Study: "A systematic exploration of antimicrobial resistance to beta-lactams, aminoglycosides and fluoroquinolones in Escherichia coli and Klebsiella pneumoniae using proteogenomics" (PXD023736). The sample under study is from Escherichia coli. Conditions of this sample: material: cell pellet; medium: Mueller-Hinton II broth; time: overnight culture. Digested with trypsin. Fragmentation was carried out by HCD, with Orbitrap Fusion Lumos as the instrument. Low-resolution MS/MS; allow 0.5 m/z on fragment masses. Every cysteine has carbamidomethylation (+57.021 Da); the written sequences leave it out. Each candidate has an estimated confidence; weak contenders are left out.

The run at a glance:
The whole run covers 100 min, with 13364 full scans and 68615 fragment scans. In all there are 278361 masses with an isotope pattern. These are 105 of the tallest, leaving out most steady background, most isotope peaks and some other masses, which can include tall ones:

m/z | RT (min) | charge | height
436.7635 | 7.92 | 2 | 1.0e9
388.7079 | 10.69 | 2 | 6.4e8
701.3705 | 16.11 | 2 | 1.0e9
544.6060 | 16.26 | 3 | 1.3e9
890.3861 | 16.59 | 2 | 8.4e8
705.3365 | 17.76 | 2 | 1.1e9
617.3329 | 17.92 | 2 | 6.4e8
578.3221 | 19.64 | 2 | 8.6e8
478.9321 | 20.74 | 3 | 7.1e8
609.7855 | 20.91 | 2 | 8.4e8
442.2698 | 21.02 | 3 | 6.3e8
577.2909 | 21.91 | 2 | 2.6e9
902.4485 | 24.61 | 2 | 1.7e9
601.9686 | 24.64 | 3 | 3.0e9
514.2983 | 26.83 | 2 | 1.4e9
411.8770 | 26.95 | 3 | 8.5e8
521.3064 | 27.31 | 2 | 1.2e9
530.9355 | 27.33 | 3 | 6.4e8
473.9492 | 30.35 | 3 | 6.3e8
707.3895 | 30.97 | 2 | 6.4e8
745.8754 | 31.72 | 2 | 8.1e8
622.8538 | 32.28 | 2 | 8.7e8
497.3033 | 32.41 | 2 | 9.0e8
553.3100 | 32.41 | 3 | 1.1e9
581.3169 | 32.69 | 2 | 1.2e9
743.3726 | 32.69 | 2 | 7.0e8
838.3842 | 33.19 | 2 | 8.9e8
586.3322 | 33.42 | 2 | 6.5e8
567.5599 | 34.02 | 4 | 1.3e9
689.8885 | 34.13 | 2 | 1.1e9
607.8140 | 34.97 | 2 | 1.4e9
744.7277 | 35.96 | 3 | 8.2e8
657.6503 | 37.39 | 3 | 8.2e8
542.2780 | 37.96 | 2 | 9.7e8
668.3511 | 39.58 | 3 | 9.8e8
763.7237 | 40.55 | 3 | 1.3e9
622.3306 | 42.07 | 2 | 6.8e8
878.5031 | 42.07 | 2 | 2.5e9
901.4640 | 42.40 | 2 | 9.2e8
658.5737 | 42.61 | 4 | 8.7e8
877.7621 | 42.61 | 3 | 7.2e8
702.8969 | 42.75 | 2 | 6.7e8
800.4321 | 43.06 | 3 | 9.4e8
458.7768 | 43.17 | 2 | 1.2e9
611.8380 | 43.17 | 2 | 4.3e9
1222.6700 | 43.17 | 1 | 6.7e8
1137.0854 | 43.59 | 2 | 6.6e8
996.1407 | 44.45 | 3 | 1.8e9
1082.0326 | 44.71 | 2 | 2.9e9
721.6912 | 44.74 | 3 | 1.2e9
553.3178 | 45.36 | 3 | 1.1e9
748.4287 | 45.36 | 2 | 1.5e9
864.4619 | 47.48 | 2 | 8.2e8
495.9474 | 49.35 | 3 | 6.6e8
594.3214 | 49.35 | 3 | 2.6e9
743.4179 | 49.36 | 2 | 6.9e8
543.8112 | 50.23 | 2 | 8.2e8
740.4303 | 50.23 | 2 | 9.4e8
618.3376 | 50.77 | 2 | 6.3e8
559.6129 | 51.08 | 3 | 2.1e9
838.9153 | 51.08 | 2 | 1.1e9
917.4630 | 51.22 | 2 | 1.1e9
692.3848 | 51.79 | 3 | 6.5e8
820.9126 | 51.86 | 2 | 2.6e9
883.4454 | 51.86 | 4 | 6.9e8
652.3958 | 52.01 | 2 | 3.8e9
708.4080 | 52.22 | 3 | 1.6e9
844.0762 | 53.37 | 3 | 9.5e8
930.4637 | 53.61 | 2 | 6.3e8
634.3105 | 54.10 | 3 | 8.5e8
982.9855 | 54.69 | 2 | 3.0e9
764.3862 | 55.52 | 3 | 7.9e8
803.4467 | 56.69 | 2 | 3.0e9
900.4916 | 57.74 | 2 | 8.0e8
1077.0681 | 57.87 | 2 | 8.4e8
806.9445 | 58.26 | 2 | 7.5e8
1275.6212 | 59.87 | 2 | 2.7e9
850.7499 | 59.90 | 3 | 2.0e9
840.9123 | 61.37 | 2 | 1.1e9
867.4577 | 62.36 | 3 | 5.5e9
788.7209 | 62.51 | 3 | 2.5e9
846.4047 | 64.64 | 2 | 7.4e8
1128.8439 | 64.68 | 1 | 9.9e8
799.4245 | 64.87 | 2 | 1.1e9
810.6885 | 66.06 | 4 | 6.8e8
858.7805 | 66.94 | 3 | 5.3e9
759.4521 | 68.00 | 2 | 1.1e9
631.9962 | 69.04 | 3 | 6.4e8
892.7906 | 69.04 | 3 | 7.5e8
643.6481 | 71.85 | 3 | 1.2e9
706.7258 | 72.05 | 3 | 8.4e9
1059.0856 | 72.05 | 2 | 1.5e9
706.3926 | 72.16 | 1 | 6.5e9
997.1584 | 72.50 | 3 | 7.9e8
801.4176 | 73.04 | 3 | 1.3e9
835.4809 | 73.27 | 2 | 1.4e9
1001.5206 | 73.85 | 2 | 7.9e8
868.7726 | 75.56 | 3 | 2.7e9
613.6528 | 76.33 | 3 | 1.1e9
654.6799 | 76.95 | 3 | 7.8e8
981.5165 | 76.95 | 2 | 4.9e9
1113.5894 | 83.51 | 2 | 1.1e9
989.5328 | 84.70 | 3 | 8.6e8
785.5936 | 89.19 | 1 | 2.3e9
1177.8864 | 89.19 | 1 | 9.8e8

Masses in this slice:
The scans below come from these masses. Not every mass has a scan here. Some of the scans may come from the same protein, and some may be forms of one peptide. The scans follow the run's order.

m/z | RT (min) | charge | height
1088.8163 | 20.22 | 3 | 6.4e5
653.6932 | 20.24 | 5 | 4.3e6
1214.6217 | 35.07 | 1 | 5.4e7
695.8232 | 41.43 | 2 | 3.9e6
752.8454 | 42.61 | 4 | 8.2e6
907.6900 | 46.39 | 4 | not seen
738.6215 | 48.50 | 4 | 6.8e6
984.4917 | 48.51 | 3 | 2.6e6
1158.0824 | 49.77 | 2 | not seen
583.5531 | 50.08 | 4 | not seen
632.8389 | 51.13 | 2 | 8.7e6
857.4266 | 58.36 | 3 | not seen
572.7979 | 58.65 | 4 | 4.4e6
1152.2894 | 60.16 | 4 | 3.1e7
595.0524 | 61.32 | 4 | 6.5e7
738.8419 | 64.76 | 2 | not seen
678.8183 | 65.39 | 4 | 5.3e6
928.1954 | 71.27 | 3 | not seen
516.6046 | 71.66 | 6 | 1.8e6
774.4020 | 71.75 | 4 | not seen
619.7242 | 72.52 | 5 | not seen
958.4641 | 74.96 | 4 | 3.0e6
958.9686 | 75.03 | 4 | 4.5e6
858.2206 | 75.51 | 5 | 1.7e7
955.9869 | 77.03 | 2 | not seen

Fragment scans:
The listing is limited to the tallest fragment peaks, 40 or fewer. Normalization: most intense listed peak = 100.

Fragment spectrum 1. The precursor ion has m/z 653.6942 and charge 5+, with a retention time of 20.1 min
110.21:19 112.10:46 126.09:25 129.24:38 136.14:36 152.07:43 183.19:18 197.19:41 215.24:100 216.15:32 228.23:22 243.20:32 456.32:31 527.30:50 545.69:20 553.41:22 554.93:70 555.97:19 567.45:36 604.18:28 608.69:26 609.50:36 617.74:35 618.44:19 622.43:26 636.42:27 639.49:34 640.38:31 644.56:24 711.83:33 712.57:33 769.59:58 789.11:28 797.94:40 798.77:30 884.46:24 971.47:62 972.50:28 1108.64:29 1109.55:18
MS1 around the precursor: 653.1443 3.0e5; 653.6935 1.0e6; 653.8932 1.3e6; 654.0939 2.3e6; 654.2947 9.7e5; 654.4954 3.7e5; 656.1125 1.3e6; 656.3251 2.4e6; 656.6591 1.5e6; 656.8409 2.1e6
Proposed sequence: EILNTDSMHYHGSNAGN[Deamidated]GGTVHSDEIASHGR (confidence 0.80)
Peaks accounted for: 215.24 [a2], 554.93 [y10 2+], 971.47 [y9], 769.59 [y15 2+ or y7], 527.30 [y5], 797.94 [y16 2+], 136.14 [immonium Y], 243.20 [b2], 640.38 [y6], 456.32 [y4], 1108.64 [y10], 789.11 [y16-H2O 2+], 972.50 [y9 isotope], 622.43 [y6-H2O], 884.46 [y8], 553.41 [b5-H2O], 110.21 [immonium H], 1109.55 [y10 isotope]

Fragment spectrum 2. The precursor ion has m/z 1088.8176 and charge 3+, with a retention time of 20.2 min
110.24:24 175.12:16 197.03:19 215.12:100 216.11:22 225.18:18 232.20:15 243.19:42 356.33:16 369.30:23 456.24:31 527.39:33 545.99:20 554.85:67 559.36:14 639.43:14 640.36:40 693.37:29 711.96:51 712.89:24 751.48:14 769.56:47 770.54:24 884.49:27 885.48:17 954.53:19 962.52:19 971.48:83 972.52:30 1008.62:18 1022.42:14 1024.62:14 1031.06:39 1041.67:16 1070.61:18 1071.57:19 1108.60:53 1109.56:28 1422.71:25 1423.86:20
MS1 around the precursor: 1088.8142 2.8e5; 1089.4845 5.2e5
Proposed sequence: EILNTDSMHYHGSNAGN[Deamidated]GGTVHSDEIASHGR (confidence 0.95)
Peaks accounted for: 215.12 [a2], 971.48 [y9], 554.85 [y10 2+], 1108.60 [y10], 711.96 [y14 2+], 769.56 [y15 2+ or y7], 243.19 [b2], 640.36 [y6], 1031.06 [y21 2+], 527.39 [y5], 456.24 [y4], 972.52 [y9 isotope], 1109.56 [y10 isotope], 884.49 [y8], 1422.71 [y14], 110.24 [immonium H], 369.30 [y3], 1423.86 [y14 isotope], 954.53 [y9-NH3], 962.52 [y20 2+], 225.18 [b2-H2O], 885.48 [y8 isotope], 356.33 [b3], 175.12 [y1], 232.20 [y2], 751.48 [y7-H2O]

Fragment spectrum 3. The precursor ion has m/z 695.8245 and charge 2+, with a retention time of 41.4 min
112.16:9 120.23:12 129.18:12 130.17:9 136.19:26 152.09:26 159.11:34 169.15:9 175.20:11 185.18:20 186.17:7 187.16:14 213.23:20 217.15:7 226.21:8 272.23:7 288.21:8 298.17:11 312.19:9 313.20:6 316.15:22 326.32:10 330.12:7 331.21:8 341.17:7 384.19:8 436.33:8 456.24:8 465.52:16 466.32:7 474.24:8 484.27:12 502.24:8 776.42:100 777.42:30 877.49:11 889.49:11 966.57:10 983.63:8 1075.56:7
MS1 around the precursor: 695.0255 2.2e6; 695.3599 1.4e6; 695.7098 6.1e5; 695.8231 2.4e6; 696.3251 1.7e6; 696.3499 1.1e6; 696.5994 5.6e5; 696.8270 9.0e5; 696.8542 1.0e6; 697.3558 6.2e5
Proposed sequence: EGEWIPNEFGGR (confidence 0.99)
Peaks accounted for: 776.42 [y7], 777.42 [y7 isotope], 316.15 [b3], 187.16 [b2], 484.27 [b4-H2O], 120.23 [immonium F], 298.17 [b3-H2O], 175.20 [y1], 889.49 [y8], 169.15 [b2-H2O], 502.24 [b4], 474.24 [a4], 288.21 [a3], 331.21 [y6-H2O 2+], 436.33 [y4], 1075.56 [y9], 272.23 [y3-NH3]

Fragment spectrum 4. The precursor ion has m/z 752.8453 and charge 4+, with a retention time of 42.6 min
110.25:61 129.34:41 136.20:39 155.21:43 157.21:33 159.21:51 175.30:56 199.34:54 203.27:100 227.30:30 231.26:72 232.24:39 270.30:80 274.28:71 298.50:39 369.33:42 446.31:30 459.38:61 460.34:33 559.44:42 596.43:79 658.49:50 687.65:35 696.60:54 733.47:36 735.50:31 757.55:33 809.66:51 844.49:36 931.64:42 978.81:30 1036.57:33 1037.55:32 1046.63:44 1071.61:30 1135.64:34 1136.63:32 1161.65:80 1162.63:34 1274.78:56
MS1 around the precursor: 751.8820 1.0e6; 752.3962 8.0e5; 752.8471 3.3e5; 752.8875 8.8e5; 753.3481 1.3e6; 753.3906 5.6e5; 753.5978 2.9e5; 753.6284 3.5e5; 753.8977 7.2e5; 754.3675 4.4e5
Proposed sequence: EWNHDASLDWHLLEGGDNWHHGVQR (confidence 0.90)
Peaks accounted for: 596.43 [y5], 110.25 [immonium H], 459.38 [y4], 175.30 [y1], 696.60 [y12 2+ or b11 2+], 809.66 [y14 2+ or b13 2+], 159.21 [immonium W], 733.47 [y6], 157.21 [y1-H2O]

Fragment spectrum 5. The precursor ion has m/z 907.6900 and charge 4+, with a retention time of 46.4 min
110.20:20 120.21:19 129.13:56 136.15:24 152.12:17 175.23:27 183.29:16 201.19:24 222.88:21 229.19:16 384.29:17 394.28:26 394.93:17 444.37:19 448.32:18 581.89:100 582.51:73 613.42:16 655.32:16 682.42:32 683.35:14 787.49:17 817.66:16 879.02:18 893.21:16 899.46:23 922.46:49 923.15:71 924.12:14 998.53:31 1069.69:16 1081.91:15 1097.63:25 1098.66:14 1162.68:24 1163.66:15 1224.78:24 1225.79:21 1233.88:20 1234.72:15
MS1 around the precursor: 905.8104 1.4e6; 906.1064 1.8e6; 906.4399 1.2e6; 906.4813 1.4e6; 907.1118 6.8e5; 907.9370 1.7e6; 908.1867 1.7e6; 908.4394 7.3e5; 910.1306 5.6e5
Proposed sequence: DLVGERDNVVFSCGVHPLNQNDPYDVEDLRR (confidence 0.90)
Peaks accounted for: 581.89 [y9 2+], 922.46 [y15 2+], 998.53 [b9], 175.23 [y1], 394.28 [y6 2+], 1097.63 [b10], 136.15 [immonium Y], 1162.68 [y9], 1224.78 [b22-H2O 2+], 201.19 [a2], 899.46 [b8], 222.88 [y3 2+], 1233.88 [b22 2+], 110.20 [immonium H], 120.21 [immonium F], 444.37 [y3], 787.49 [y6], 229.19 [b2], 817.66 [y13 2+], 893.21 [b16 2+], 1163.66 [y9 isotope], 1081.91 [y27 3+], 1098.66 [b10 isotope]

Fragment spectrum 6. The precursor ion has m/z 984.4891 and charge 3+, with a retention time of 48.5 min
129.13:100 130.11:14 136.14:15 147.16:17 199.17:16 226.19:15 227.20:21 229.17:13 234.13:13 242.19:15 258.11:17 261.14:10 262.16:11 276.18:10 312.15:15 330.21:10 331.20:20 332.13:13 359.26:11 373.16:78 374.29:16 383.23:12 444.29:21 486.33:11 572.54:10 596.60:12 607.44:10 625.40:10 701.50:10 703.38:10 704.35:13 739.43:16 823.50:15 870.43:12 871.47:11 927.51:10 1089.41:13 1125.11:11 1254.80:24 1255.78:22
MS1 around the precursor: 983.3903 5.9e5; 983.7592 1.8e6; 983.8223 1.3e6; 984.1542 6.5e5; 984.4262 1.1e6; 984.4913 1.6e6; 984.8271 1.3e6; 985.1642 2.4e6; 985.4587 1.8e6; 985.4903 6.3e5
Proposed sequence: LKSDPYAFEAQMRPETASLICGLPEK (confidence 0.90)
Peaks accounted for: 129.13 [y1-H2O], 373.16 [y3], 1254.80 [y22 2+], 444.29 [b4], 147.16 [y1], 258.11 [y2-H2O], 374.29 [y3 isotope], 312.15 [b3-NH3], 242.19 [b2], 136.14 [immonium Y], 1089.41 [y19 2+], 704.35 [b6], 486.33 [y4], 703.38 [y6], 276.18 [y2]

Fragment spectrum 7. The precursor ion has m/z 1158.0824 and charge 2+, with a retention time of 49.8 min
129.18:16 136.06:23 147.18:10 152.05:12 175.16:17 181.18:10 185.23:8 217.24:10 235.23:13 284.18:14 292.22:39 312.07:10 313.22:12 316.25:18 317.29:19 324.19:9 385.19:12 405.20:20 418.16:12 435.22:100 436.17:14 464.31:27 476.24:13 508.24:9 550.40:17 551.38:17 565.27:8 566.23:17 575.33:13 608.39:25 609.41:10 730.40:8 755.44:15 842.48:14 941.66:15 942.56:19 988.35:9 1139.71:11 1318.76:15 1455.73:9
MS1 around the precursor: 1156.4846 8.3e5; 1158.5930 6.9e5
Proposed sequence: YQLAVVWHGQQNLIDDPYR (confidence 0.99)
Peaks accounted for: 435.22 [y3], 292.22 [b2], 405.20 [b3], 175.16 [y1], 550.40 [y4], 1318.76 [y11], 842.48 [b7-H2O], 436.17 [y3 isotope], 476.24 [b4], 575.33 [b5], 418.16 [y3-NH3], 1455.73 [y12]

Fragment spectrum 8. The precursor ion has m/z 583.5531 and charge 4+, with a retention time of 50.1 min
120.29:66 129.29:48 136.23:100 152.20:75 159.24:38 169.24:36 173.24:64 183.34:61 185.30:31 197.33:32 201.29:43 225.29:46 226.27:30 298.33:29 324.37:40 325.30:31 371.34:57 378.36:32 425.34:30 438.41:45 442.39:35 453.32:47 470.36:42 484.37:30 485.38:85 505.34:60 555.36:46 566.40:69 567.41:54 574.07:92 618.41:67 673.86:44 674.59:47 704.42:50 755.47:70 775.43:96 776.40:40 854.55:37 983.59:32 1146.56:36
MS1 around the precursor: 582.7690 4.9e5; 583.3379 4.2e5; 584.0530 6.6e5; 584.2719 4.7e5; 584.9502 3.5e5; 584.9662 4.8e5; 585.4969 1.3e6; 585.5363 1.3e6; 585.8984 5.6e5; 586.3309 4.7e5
Proposed sequence: KANQFDAPISIYEVHLGSWR (confidence 0.99)
Peaks accounted for: 136.23 [immonium Y], 775.43 [b7], 574.07 [y9 2+], 755.47 [y6], 618.41 [y5], 120.29 [immonium F], 505.34 [y4], 704.42 [b6], 673.86 [y11 2+], 776.40 [b7 isotope], 159.24 [immonium W], 854.55 [y7], 1146.56 [y9], 442.39 [b4], 378.36 [y6 2+], 983.59 [y8], 484.37 [b9-H2O 2+], 425.34 [b4-NH3]

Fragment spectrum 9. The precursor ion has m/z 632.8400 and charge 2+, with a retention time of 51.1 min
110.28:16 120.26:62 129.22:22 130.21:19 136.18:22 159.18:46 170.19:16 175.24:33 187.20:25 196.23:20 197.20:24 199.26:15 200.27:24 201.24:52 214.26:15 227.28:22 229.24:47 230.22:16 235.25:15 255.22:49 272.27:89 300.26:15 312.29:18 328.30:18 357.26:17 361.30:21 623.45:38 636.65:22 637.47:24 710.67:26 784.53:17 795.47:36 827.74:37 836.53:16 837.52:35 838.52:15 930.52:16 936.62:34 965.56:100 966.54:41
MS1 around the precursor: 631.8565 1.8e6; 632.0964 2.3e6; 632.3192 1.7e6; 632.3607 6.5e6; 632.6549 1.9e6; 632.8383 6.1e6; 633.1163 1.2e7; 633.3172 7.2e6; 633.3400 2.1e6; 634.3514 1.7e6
Proposed sequence: WIGIGDYTIRA (confidence 0.90)
Peaks accounted for: 965.56 [y9], 272.27 [a2], 966.54 [y9 isotope], 623.45 [y5], 795.47 [y7], 136.18 [immonium Y], 312.29 [y5 2+], 357.26 [b3], 300.26 [b2]

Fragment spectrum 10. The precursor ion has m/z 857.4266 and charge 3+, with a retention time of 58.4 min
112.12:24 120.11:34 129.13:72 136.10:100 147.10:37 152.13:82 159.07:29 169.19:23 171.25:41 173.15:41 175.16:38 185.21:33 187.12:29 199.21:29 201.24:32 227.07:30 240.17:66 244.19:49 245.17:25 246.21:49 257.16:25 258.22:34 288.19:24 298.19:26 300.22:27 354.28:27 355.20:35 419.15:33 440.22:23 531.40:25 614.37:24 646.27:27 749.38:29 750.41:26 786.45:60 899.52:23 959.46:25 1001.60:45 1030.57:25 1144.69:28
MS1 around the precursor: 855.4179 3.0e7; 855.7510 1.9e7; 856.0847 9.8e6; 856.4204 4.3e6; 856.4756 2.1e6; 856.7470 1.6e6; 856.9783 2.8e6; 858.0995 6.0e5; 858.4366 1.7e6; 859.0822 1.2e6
Proposed sequence: IADELEAQSEIILNANAQDVADAR at M+1 (confidence 0.45); IADELEAQ[Deamidated]SEIILNANAQDVADAR (confidence 0.35); IADELEAQSEIILN[Deamidated]ANAQDVADAR (confidence 0.10)
The 1 Da shift has two readings: isotope or deamidation.
Peaks accounted for (top candidate): 246.21 [y2], 175.16 [y1], 185.21 [b2], 1144.69 [y11], 300.22 [b3], 646.27 [y6], 531.40 [y5], 959.46 [y9], 1030.57 [y10]

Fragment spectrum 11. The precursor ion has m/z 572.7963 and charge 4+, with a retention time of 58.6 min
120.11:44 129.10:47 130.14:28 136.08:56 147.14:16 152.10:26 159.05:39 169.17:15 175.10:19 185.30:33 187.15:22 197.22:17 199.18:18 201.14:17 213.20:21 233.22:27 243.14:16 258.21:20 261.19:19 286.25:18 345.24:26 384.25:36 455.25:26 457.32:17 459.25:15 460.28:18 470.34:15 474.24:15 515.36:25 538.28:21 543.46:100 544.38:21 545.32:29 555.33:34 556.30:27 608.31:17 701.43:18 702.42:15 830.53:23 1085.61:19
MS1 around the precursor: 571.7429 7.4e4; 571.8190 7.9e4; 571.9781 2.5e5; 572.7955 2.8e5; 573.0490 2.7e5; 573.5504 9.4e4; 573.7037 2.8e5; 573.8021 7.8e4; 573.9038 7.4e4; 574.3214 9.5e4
Proposed sequence: KESGIWELFIPGAHN[Deamidated]GQLYK (confidence 0.90)
Peaks accounted for: 543.46 [y10 2+], 136.08 [immonium Y], 129.10 [y1-H2O], 120.11 [immonium F], 159.05 [immonium W], 384.25 [b4-H2O], 345.24 [b3], 515.36 [b5], 830.53 [b7], 258.21 [b2], 1085.61 [y10], 701.43 [b6], 608.31 [y5], 147.14 [y1]

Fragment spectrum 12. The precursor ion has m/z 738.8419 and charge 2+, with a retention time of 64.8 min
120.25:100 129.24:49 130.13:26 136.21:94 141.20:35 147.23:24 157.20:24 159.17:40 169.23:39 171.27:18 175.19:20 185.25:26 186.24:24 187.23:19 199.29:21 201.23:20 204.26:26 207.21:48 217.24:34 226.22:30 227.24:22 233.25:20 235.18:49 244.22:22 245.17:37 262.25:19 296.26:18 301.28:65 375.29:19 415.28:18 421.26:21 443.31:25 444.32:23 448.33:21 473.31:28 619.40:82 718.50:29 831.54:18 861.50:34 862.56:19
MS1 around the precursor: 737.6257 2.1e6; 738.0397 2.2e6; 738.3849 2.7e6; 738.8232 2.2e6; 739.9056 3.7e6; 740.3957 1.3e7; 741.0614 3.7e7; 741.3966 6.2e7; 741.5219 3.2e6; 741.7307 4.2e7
Proposed sequence: AYYGWMWAFPGK (confidence 0.90)
Peaks accounted for: 120.25 [immonium F], 136.21 [immonium Y], 301.28 [y3], 235.18 [b2], 129.24 [y1-H2O], 207.21 [a2], 159.17 [immonium W], 217.24 [b2-H2O], 204.26 [y2], 147.23 [y1], 448.33 [y4]

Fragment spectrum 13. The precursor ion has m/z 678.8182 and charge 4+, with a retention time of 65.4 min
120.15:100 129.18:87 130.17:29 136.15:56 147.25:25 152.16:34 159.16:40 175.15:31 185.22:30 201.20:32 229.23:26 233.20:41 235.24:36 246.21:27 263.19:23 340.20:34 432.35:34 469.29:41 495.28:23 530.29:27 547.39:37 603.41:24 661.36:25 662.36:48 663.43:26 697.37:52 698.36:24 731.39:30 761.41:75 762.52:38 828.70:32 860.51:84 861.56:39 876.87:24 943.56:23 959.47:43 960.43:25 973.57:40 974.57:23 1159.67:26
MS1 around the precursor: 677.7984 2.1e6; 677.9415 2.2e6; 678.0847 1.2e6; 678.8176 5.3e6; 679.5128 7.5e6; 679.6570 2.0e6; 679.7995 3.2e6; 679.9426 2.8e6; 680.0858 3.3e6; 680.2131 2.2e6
Proposed sequence: AMHELDFDPYGFEWLVVDDKER at M+1 (confidence 0.99)
Peaks accounted for: 120.15 [immonium F], 860.51 [y7], 761.41 [y6], 136.15 [immonium Y], 697.37 [b6], 662.36 [y5], 959.47 [b8], 469.29 [b4], 973.57 [y8], 159.16 [immonium W], 861.56 [y7 isotope], 762.52 [y6 isotope], 547.39 [y4], 235.24 [b4 2+], 340.20 [b3], 432.35 [y3], 828.70 [y13 2+], 175.15 [y1], 185.22 [b2-H2O], 530.29 [y4-NH3], 1159.67 [y9], 663.43 [y5 isotope], 960.43 [b8 isotope], 876.87 [y14 2+], 698.36 [b6 isotope], 974.57 [y8 isotope]

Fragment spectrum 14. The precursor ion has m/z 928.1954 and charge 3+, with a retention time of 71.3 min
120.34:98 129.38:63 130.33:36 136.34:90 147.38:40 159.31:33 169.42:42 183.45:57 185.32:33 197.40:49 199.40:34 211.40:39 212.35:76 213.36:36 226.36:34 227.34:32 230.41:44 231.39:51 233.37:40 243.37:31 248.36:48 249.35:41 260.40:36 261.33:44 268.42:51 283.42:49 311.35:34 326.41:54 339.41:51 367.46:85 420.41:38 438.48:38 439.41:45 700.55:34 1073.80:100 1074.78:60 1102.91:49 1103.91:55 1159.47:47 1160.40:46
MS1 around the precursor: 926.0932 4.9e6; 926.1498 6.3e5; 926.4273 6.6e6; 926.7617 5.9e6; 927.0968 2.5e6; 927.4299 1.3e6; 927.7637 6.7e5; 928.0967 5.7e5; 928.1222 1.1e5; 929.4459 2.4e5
Proposed sequence: VPLGVIGVIYEARPNVTVDVASLCLK (confidence 0.90)
Peaks accounted for: 136.34 [immonium Y], 1102.91 [y20 2+], 1159.47 [y21 2+], 420.41 [y3], 260.40 [y2]

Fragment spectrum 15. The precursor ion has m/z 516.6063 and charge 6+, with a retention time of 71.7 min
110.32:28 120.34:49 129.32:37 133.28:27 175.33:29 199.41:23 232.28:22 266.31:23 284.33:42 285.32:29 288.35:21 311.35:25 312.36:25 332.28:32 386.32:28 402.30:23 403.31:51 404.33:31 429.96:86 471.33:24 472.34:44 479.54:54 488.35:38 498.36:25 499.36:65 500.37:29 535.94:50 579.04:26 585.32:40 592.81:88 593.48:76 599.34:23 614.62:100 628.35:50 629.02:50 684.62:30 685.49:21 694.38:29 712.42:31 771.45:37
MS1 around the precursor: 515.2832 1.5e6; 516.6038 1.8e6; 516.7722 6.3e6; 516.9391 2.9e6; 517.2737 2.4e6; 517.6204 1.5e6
Proposed sequence: SDRIDRDVINALIAGHFADPFSVLGMHK (confidence 0.90)
Peaks accounted for: 592.81 [b10 2+], 429.96 [b7 2+], 479.54 [b8 2+], 535.94 [b9 2+], 628.35 [b11 2+], 120.34 [immonium F], 472.34 [y4 or b4], 284.33 [y2], 585.32 [y5], 771.45 [y7], 684.62 [y6], 694.38 [b19 3+], 110.32 [immonium H], 386.32 [y7 2+], 266.31 [y2-H2O]

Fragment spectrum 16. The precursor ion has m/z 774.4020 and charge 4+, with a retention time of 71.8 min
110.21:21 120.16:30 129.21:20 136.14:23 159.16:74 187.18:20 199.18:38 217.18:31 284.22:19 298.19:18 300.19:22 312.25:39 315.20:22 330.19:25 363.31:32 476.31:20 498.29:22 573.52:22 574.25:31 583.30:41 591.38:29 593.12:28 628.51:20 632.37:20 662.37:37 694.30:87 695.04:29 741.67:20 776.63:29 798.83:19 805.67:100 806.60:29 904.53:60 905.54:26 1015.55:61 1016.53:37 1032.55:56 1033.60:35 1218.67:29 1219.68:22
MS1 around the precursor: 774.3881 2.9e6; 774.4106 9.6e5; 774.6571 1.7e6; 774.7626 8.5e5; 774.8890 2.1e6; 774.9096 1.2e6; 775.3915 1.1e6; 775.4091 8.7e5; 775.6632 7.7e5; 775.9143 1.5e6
The same neutral mass as scan 15, in a different charge state and at about the same time. Shared peaks include that scan's b10 2+, b11 2+, b19 3+ and y2.
Proposed sequence: SDRIDRDVINALIAGHFADPFSVLGMHK (confidence 0.90)
Peaks accounted for: 805.67 [b15 2+], 694.30 [b19 3+], 1015.55 [y9], 583.30 [b16 3+], 1016.53 [y9 isotope], 120.16 [immonium F], 593.12 [b10 2+], 110.21 [immonium H], 129.21 [y1-H2O], 741.67 [b13 2+], 628.51 [b11 2+], 284.22 [y2]

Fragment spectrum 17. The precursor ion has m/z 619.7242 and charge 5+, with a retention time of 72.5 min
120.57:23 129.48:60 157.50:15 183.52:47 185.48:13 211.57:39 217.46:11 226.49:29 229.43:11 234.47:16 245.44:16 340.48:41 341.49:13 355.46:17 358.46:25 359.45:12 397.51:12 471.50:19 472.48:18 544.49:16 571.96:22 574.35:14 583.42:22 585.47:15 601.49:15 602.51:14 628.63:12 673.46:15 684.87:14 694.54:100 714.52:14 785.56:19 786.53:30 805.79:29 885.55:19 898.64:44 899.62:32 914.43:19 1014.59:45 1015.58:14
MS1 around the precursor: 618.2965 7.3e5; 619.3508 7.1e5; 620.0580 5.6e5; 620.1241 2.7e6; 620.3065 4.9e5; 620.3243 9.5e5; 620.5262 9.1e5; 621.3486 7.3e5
Proposed sequence: SDRIDRDVINALIAGHFADPFSVLGMHK (confidence 0.90)
Peaks accounted for: 805.79 [b15 2+], 585.47 [y5], 601.49 [y11 2+], 684.87 [b12 2+], 628.63 [b11 2+]

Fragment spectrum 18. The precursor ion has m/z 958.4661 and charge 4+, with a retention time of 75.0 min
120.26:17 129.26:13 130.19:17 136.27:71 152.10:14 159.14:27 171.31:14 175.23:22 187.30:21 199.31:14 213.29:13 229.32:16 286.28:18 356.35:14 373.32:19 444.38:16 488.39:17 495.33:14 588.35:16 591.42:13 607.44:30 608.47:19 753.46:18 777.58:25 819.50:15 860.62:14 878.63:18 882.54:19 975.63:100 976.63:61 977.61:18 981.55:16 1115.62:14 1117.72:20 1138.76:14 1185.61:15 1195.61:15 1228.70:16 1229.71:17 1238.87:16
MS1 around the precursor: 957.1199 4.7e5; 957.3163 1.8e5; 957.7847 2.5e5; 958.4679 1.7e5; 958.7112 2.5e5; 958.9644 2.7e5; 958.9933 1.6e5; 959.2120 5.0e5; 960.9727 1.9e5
Proposed sequence: WMGFTHLELLPLNEHPFDGSWGYQPTGLYAPTR (confidence 0.45); WMGFTHLELLPINEHPFDGSWGYQPTGLYAPTR (confidence 0.45)
These differ only by I and L, which have the same mass.
Peaks accounted for (top candidate): 975.63 [y9], 136.27 [immonium Y], 976.63 [y9 isotope], 607.44 [y5], 159.14 [immonium W], 777.58 [y7], 175.23 [y1], 187.30 [y3 2+], 373.32 [y3], 878.63 [y8], 488.39 [y9 2+], 120.26 [immonium F], 444.38 [y4], 1228.70 [b10], 1115.62 [b9], 860.62 [y8-H2O], 356.35 [y3-NH3]

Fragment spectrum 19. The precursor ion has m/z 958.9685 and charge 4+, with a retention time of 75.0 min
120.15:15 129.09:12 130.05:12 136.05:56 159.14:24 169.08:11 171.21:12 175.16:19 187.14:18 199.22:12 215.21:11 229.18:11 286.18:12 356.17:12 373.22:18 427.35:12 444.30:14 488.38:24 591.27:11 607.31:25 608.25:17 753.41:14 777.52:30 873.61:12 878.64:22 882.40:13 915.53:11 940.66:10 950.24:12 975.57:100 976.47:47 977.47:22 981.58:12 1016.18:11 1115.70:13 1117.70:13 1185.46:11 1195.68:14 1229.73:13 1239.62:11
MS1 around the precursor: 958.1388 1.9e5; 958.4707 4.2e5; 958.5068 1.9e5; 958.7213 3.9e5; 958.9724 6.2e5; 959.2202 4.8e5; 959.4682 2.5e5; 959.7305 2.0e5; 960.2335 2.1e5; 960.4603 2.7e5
Proposed sequence: WMGFTHLELLPLNEHPFDGSWGYQPTGLYAPTR at M+2 (confidence 0.45); WMGFTHLELLPINEHPFDGSWGYQPTGLYAPTR at M+2 (confidence 0.45)
These differ only by I and L, which have the same mass.
Peaks accounted for (top candidate): 975.57 [y9], 136.05 [immonium Y], 976.47 [y9 isotope], 777.52 [y7], 607.31 [y5], 488.38 [y9 2+], 159.14 [immonium W], 878.64 [y8], 175.16 [y1], 187.14 [y3 2+], 373.22 [y3], 120.15 [immonium F], 444.30 [y4], 1115.70 [b9], 427.35 [y4-NH3], 356.17 [y3-NH3]

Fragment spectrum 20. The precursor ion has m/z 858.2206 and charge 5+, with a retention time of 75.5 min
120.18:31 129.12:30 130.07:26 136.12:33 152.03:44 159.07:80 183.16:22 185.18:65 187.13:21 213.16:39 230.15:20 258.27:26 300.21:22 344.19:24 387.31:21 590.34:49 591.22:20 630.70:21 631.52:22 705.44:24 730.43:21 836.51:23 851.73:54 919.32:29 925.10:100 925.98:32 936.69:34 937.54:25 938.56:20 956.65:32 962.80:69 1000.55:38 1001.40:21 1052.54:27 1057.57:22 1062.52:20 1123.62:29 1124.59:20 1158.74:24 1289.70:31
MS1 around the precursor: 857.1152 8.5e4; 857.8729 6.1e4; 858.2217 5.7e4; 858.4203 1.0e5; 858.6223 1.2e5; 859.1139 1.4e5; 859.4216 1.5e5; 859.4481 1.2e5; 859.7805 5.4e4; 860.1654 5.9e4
Proposed sequence: FGPLIQEMDAWLLSEGTHLRPYETLGAHADTMDGVTGTR at M+1 (confidence 0.40)
Peaks accounted for: 925.10 [y26 3+], 159.07 [immonium W], 962.80 [y27 3+], 590.34 [y6], 1000.55 [y28 3+], 136.12 [immonium Y], 120.18 [immonium F], 1123.62 [y11], 1052.54 [y10], 258.27 [y2-H2O], 937.54 [y9], 705.44 [y7], 836.51 [y8], 187.13 [b2-H2O], 387.31 [a4], 1124.59 [y11 isotope], 591.22 [y6 isotope], 1062.52 [y29 3+]

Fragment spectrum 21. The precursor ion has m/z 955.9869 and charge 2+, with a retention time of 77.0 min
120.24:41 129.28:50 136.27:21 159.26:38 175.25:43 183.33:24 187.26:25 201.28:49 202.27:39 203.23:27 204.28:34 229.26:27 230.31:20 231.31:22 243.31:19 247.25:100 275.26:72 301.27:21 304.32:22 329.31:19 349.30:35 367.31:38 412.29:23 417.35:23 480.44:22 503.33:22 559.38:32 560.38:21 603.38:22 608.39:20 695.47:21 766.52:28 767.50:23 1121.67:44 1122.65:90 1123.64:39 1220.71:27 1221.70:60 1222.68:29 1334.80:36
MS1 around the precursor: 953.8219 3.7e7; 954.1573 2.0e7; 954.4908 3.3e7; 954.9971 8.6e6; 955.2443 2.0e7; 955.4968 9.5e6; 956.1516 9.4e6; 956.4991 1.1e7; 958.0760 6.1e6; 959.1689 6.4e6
Proposed sequence: EVSNFLVGN[Deamidated]ALYWIER (confidence 0.90)
Peaks accounted for: 1122.65 [y9], 1221.70 [y10], 201.28 [a2], 175.25 [y1], 120.24 [immonium F], 1123.64 [y9 isotope], 159.26 [immonium W], 1334.80 [y11], 559.38 [b5-H2O], 1222.68 [y10 isotope], 766.52 [y5], 229.26 [b2], 412.29 [b4-H2O], 417.35 [y3], 304.32 [y2], 603.38 [y4], 136.27 [immonium Y]

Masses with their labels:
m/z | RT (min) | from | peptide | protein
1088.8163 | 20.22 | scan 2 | EILNTDSMHYHGSNAGN[Deamidated]GGTVHSDEIASHGR | glgB
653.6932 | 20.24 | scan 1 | EILNTDSMHYHGSNAGN[Deamidated]GGTVHSDEIASHGR (uncertain) | glgB, if the peptide is right
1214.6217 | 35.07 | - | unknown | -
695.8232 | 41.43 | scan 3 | EGEWIPNEFGGR | glgB
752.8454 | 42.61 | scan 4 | EWNHDASLDWHLLEGGDNWHHGVQR | glgB
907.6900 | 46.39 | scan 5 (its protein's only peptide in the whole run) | DLVGERDNVVFSCGVHPLNQNDPYDVEDLRR | ycfH (rests on one peptide)
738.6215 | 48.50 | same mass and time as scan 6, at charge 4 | LKSDPYAFEAQMRPETASLICGLPEK | glgB
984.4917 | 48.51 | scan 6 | LKSDPYAFEAQMRPETASLICGLPEK | glgB
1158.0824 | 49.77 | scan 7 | YQLAVVWHGQQNLIDDPYR | glgB
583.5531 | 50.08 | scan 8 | KANQFDAPISIYEVHLGSWR | glgB
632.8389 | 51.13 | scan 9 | WIGIGDYTIRA | proA
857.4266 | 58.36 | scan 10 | IADELEAQSEIILNANAQDVADAR at M+1 (uncertain) | proA
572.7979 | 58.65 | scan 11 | KESGIWELFIPGAHN[Deamidated]GQLYK | glgB
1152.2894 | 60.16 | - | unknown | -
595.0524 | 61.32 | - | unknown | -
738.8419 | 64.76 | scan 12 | AYYGWMWAFPGK | glgB
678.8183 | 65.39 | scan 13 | AMHELDFDPYGFEWLVVDDKER at M+1 | glgB
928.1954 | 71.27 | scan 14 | VPLGVIGVIYEARPNVTVDVASLCLK | proA
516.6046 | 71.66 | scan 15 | SDRIDRDVINALIAGHFADPFSVLGMHK | glgB
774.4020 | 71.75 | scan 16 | SDRIDRDVINALIAGHFADPFSVLGMHK | glgB
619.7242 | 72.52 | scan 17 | SDRIDRDVINALIAGHFADPFSVLGMHK | glgB
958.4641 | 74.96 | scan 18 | WMGFTHLELLPLNEHPFDGSWGYQPTGLYAPTR (I or L uncertain) | glgB
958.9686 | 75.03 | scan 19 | WMGFTHLELLPLNEHPFDGSWGYQPTGLYAPTR at M+2 (I or L uncertain) | glgB
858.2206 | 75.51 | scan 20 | FGPLIQEMDAWLLSEGTHLRPYETLGAHADTMDGVTGTR at M+1 (only a guess) | glgB, if the peptide is right
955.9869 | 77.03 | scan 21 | EVSNFLVGN[Deamidated]ALYWIER | glgB

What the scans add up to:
- Scans 2, 3, 4, 6, 7, 8, 11, 12, 13, 15, 16, 17, 18, 19 and 21: 12 peptides of 1,4-alpha-glucan branching enzyme GlgB (glgB, Q8X6X6). These scans cover residues 2-29, 82-100, 170-189, 201-226, 235-254, 278-310, 381-396, 419-430, 552-563, 577-601, 615-636 and 677-707 of its 728 residues. Scans 1 and 20 may belong here too.
- Scans 9, 10 and 14: 3 peptides of Gamma-glutamyl phosphate reductase (proA, Q8X7N4). These scans cover residues 31-54, 110-135 and 407-417 of its 417 residues.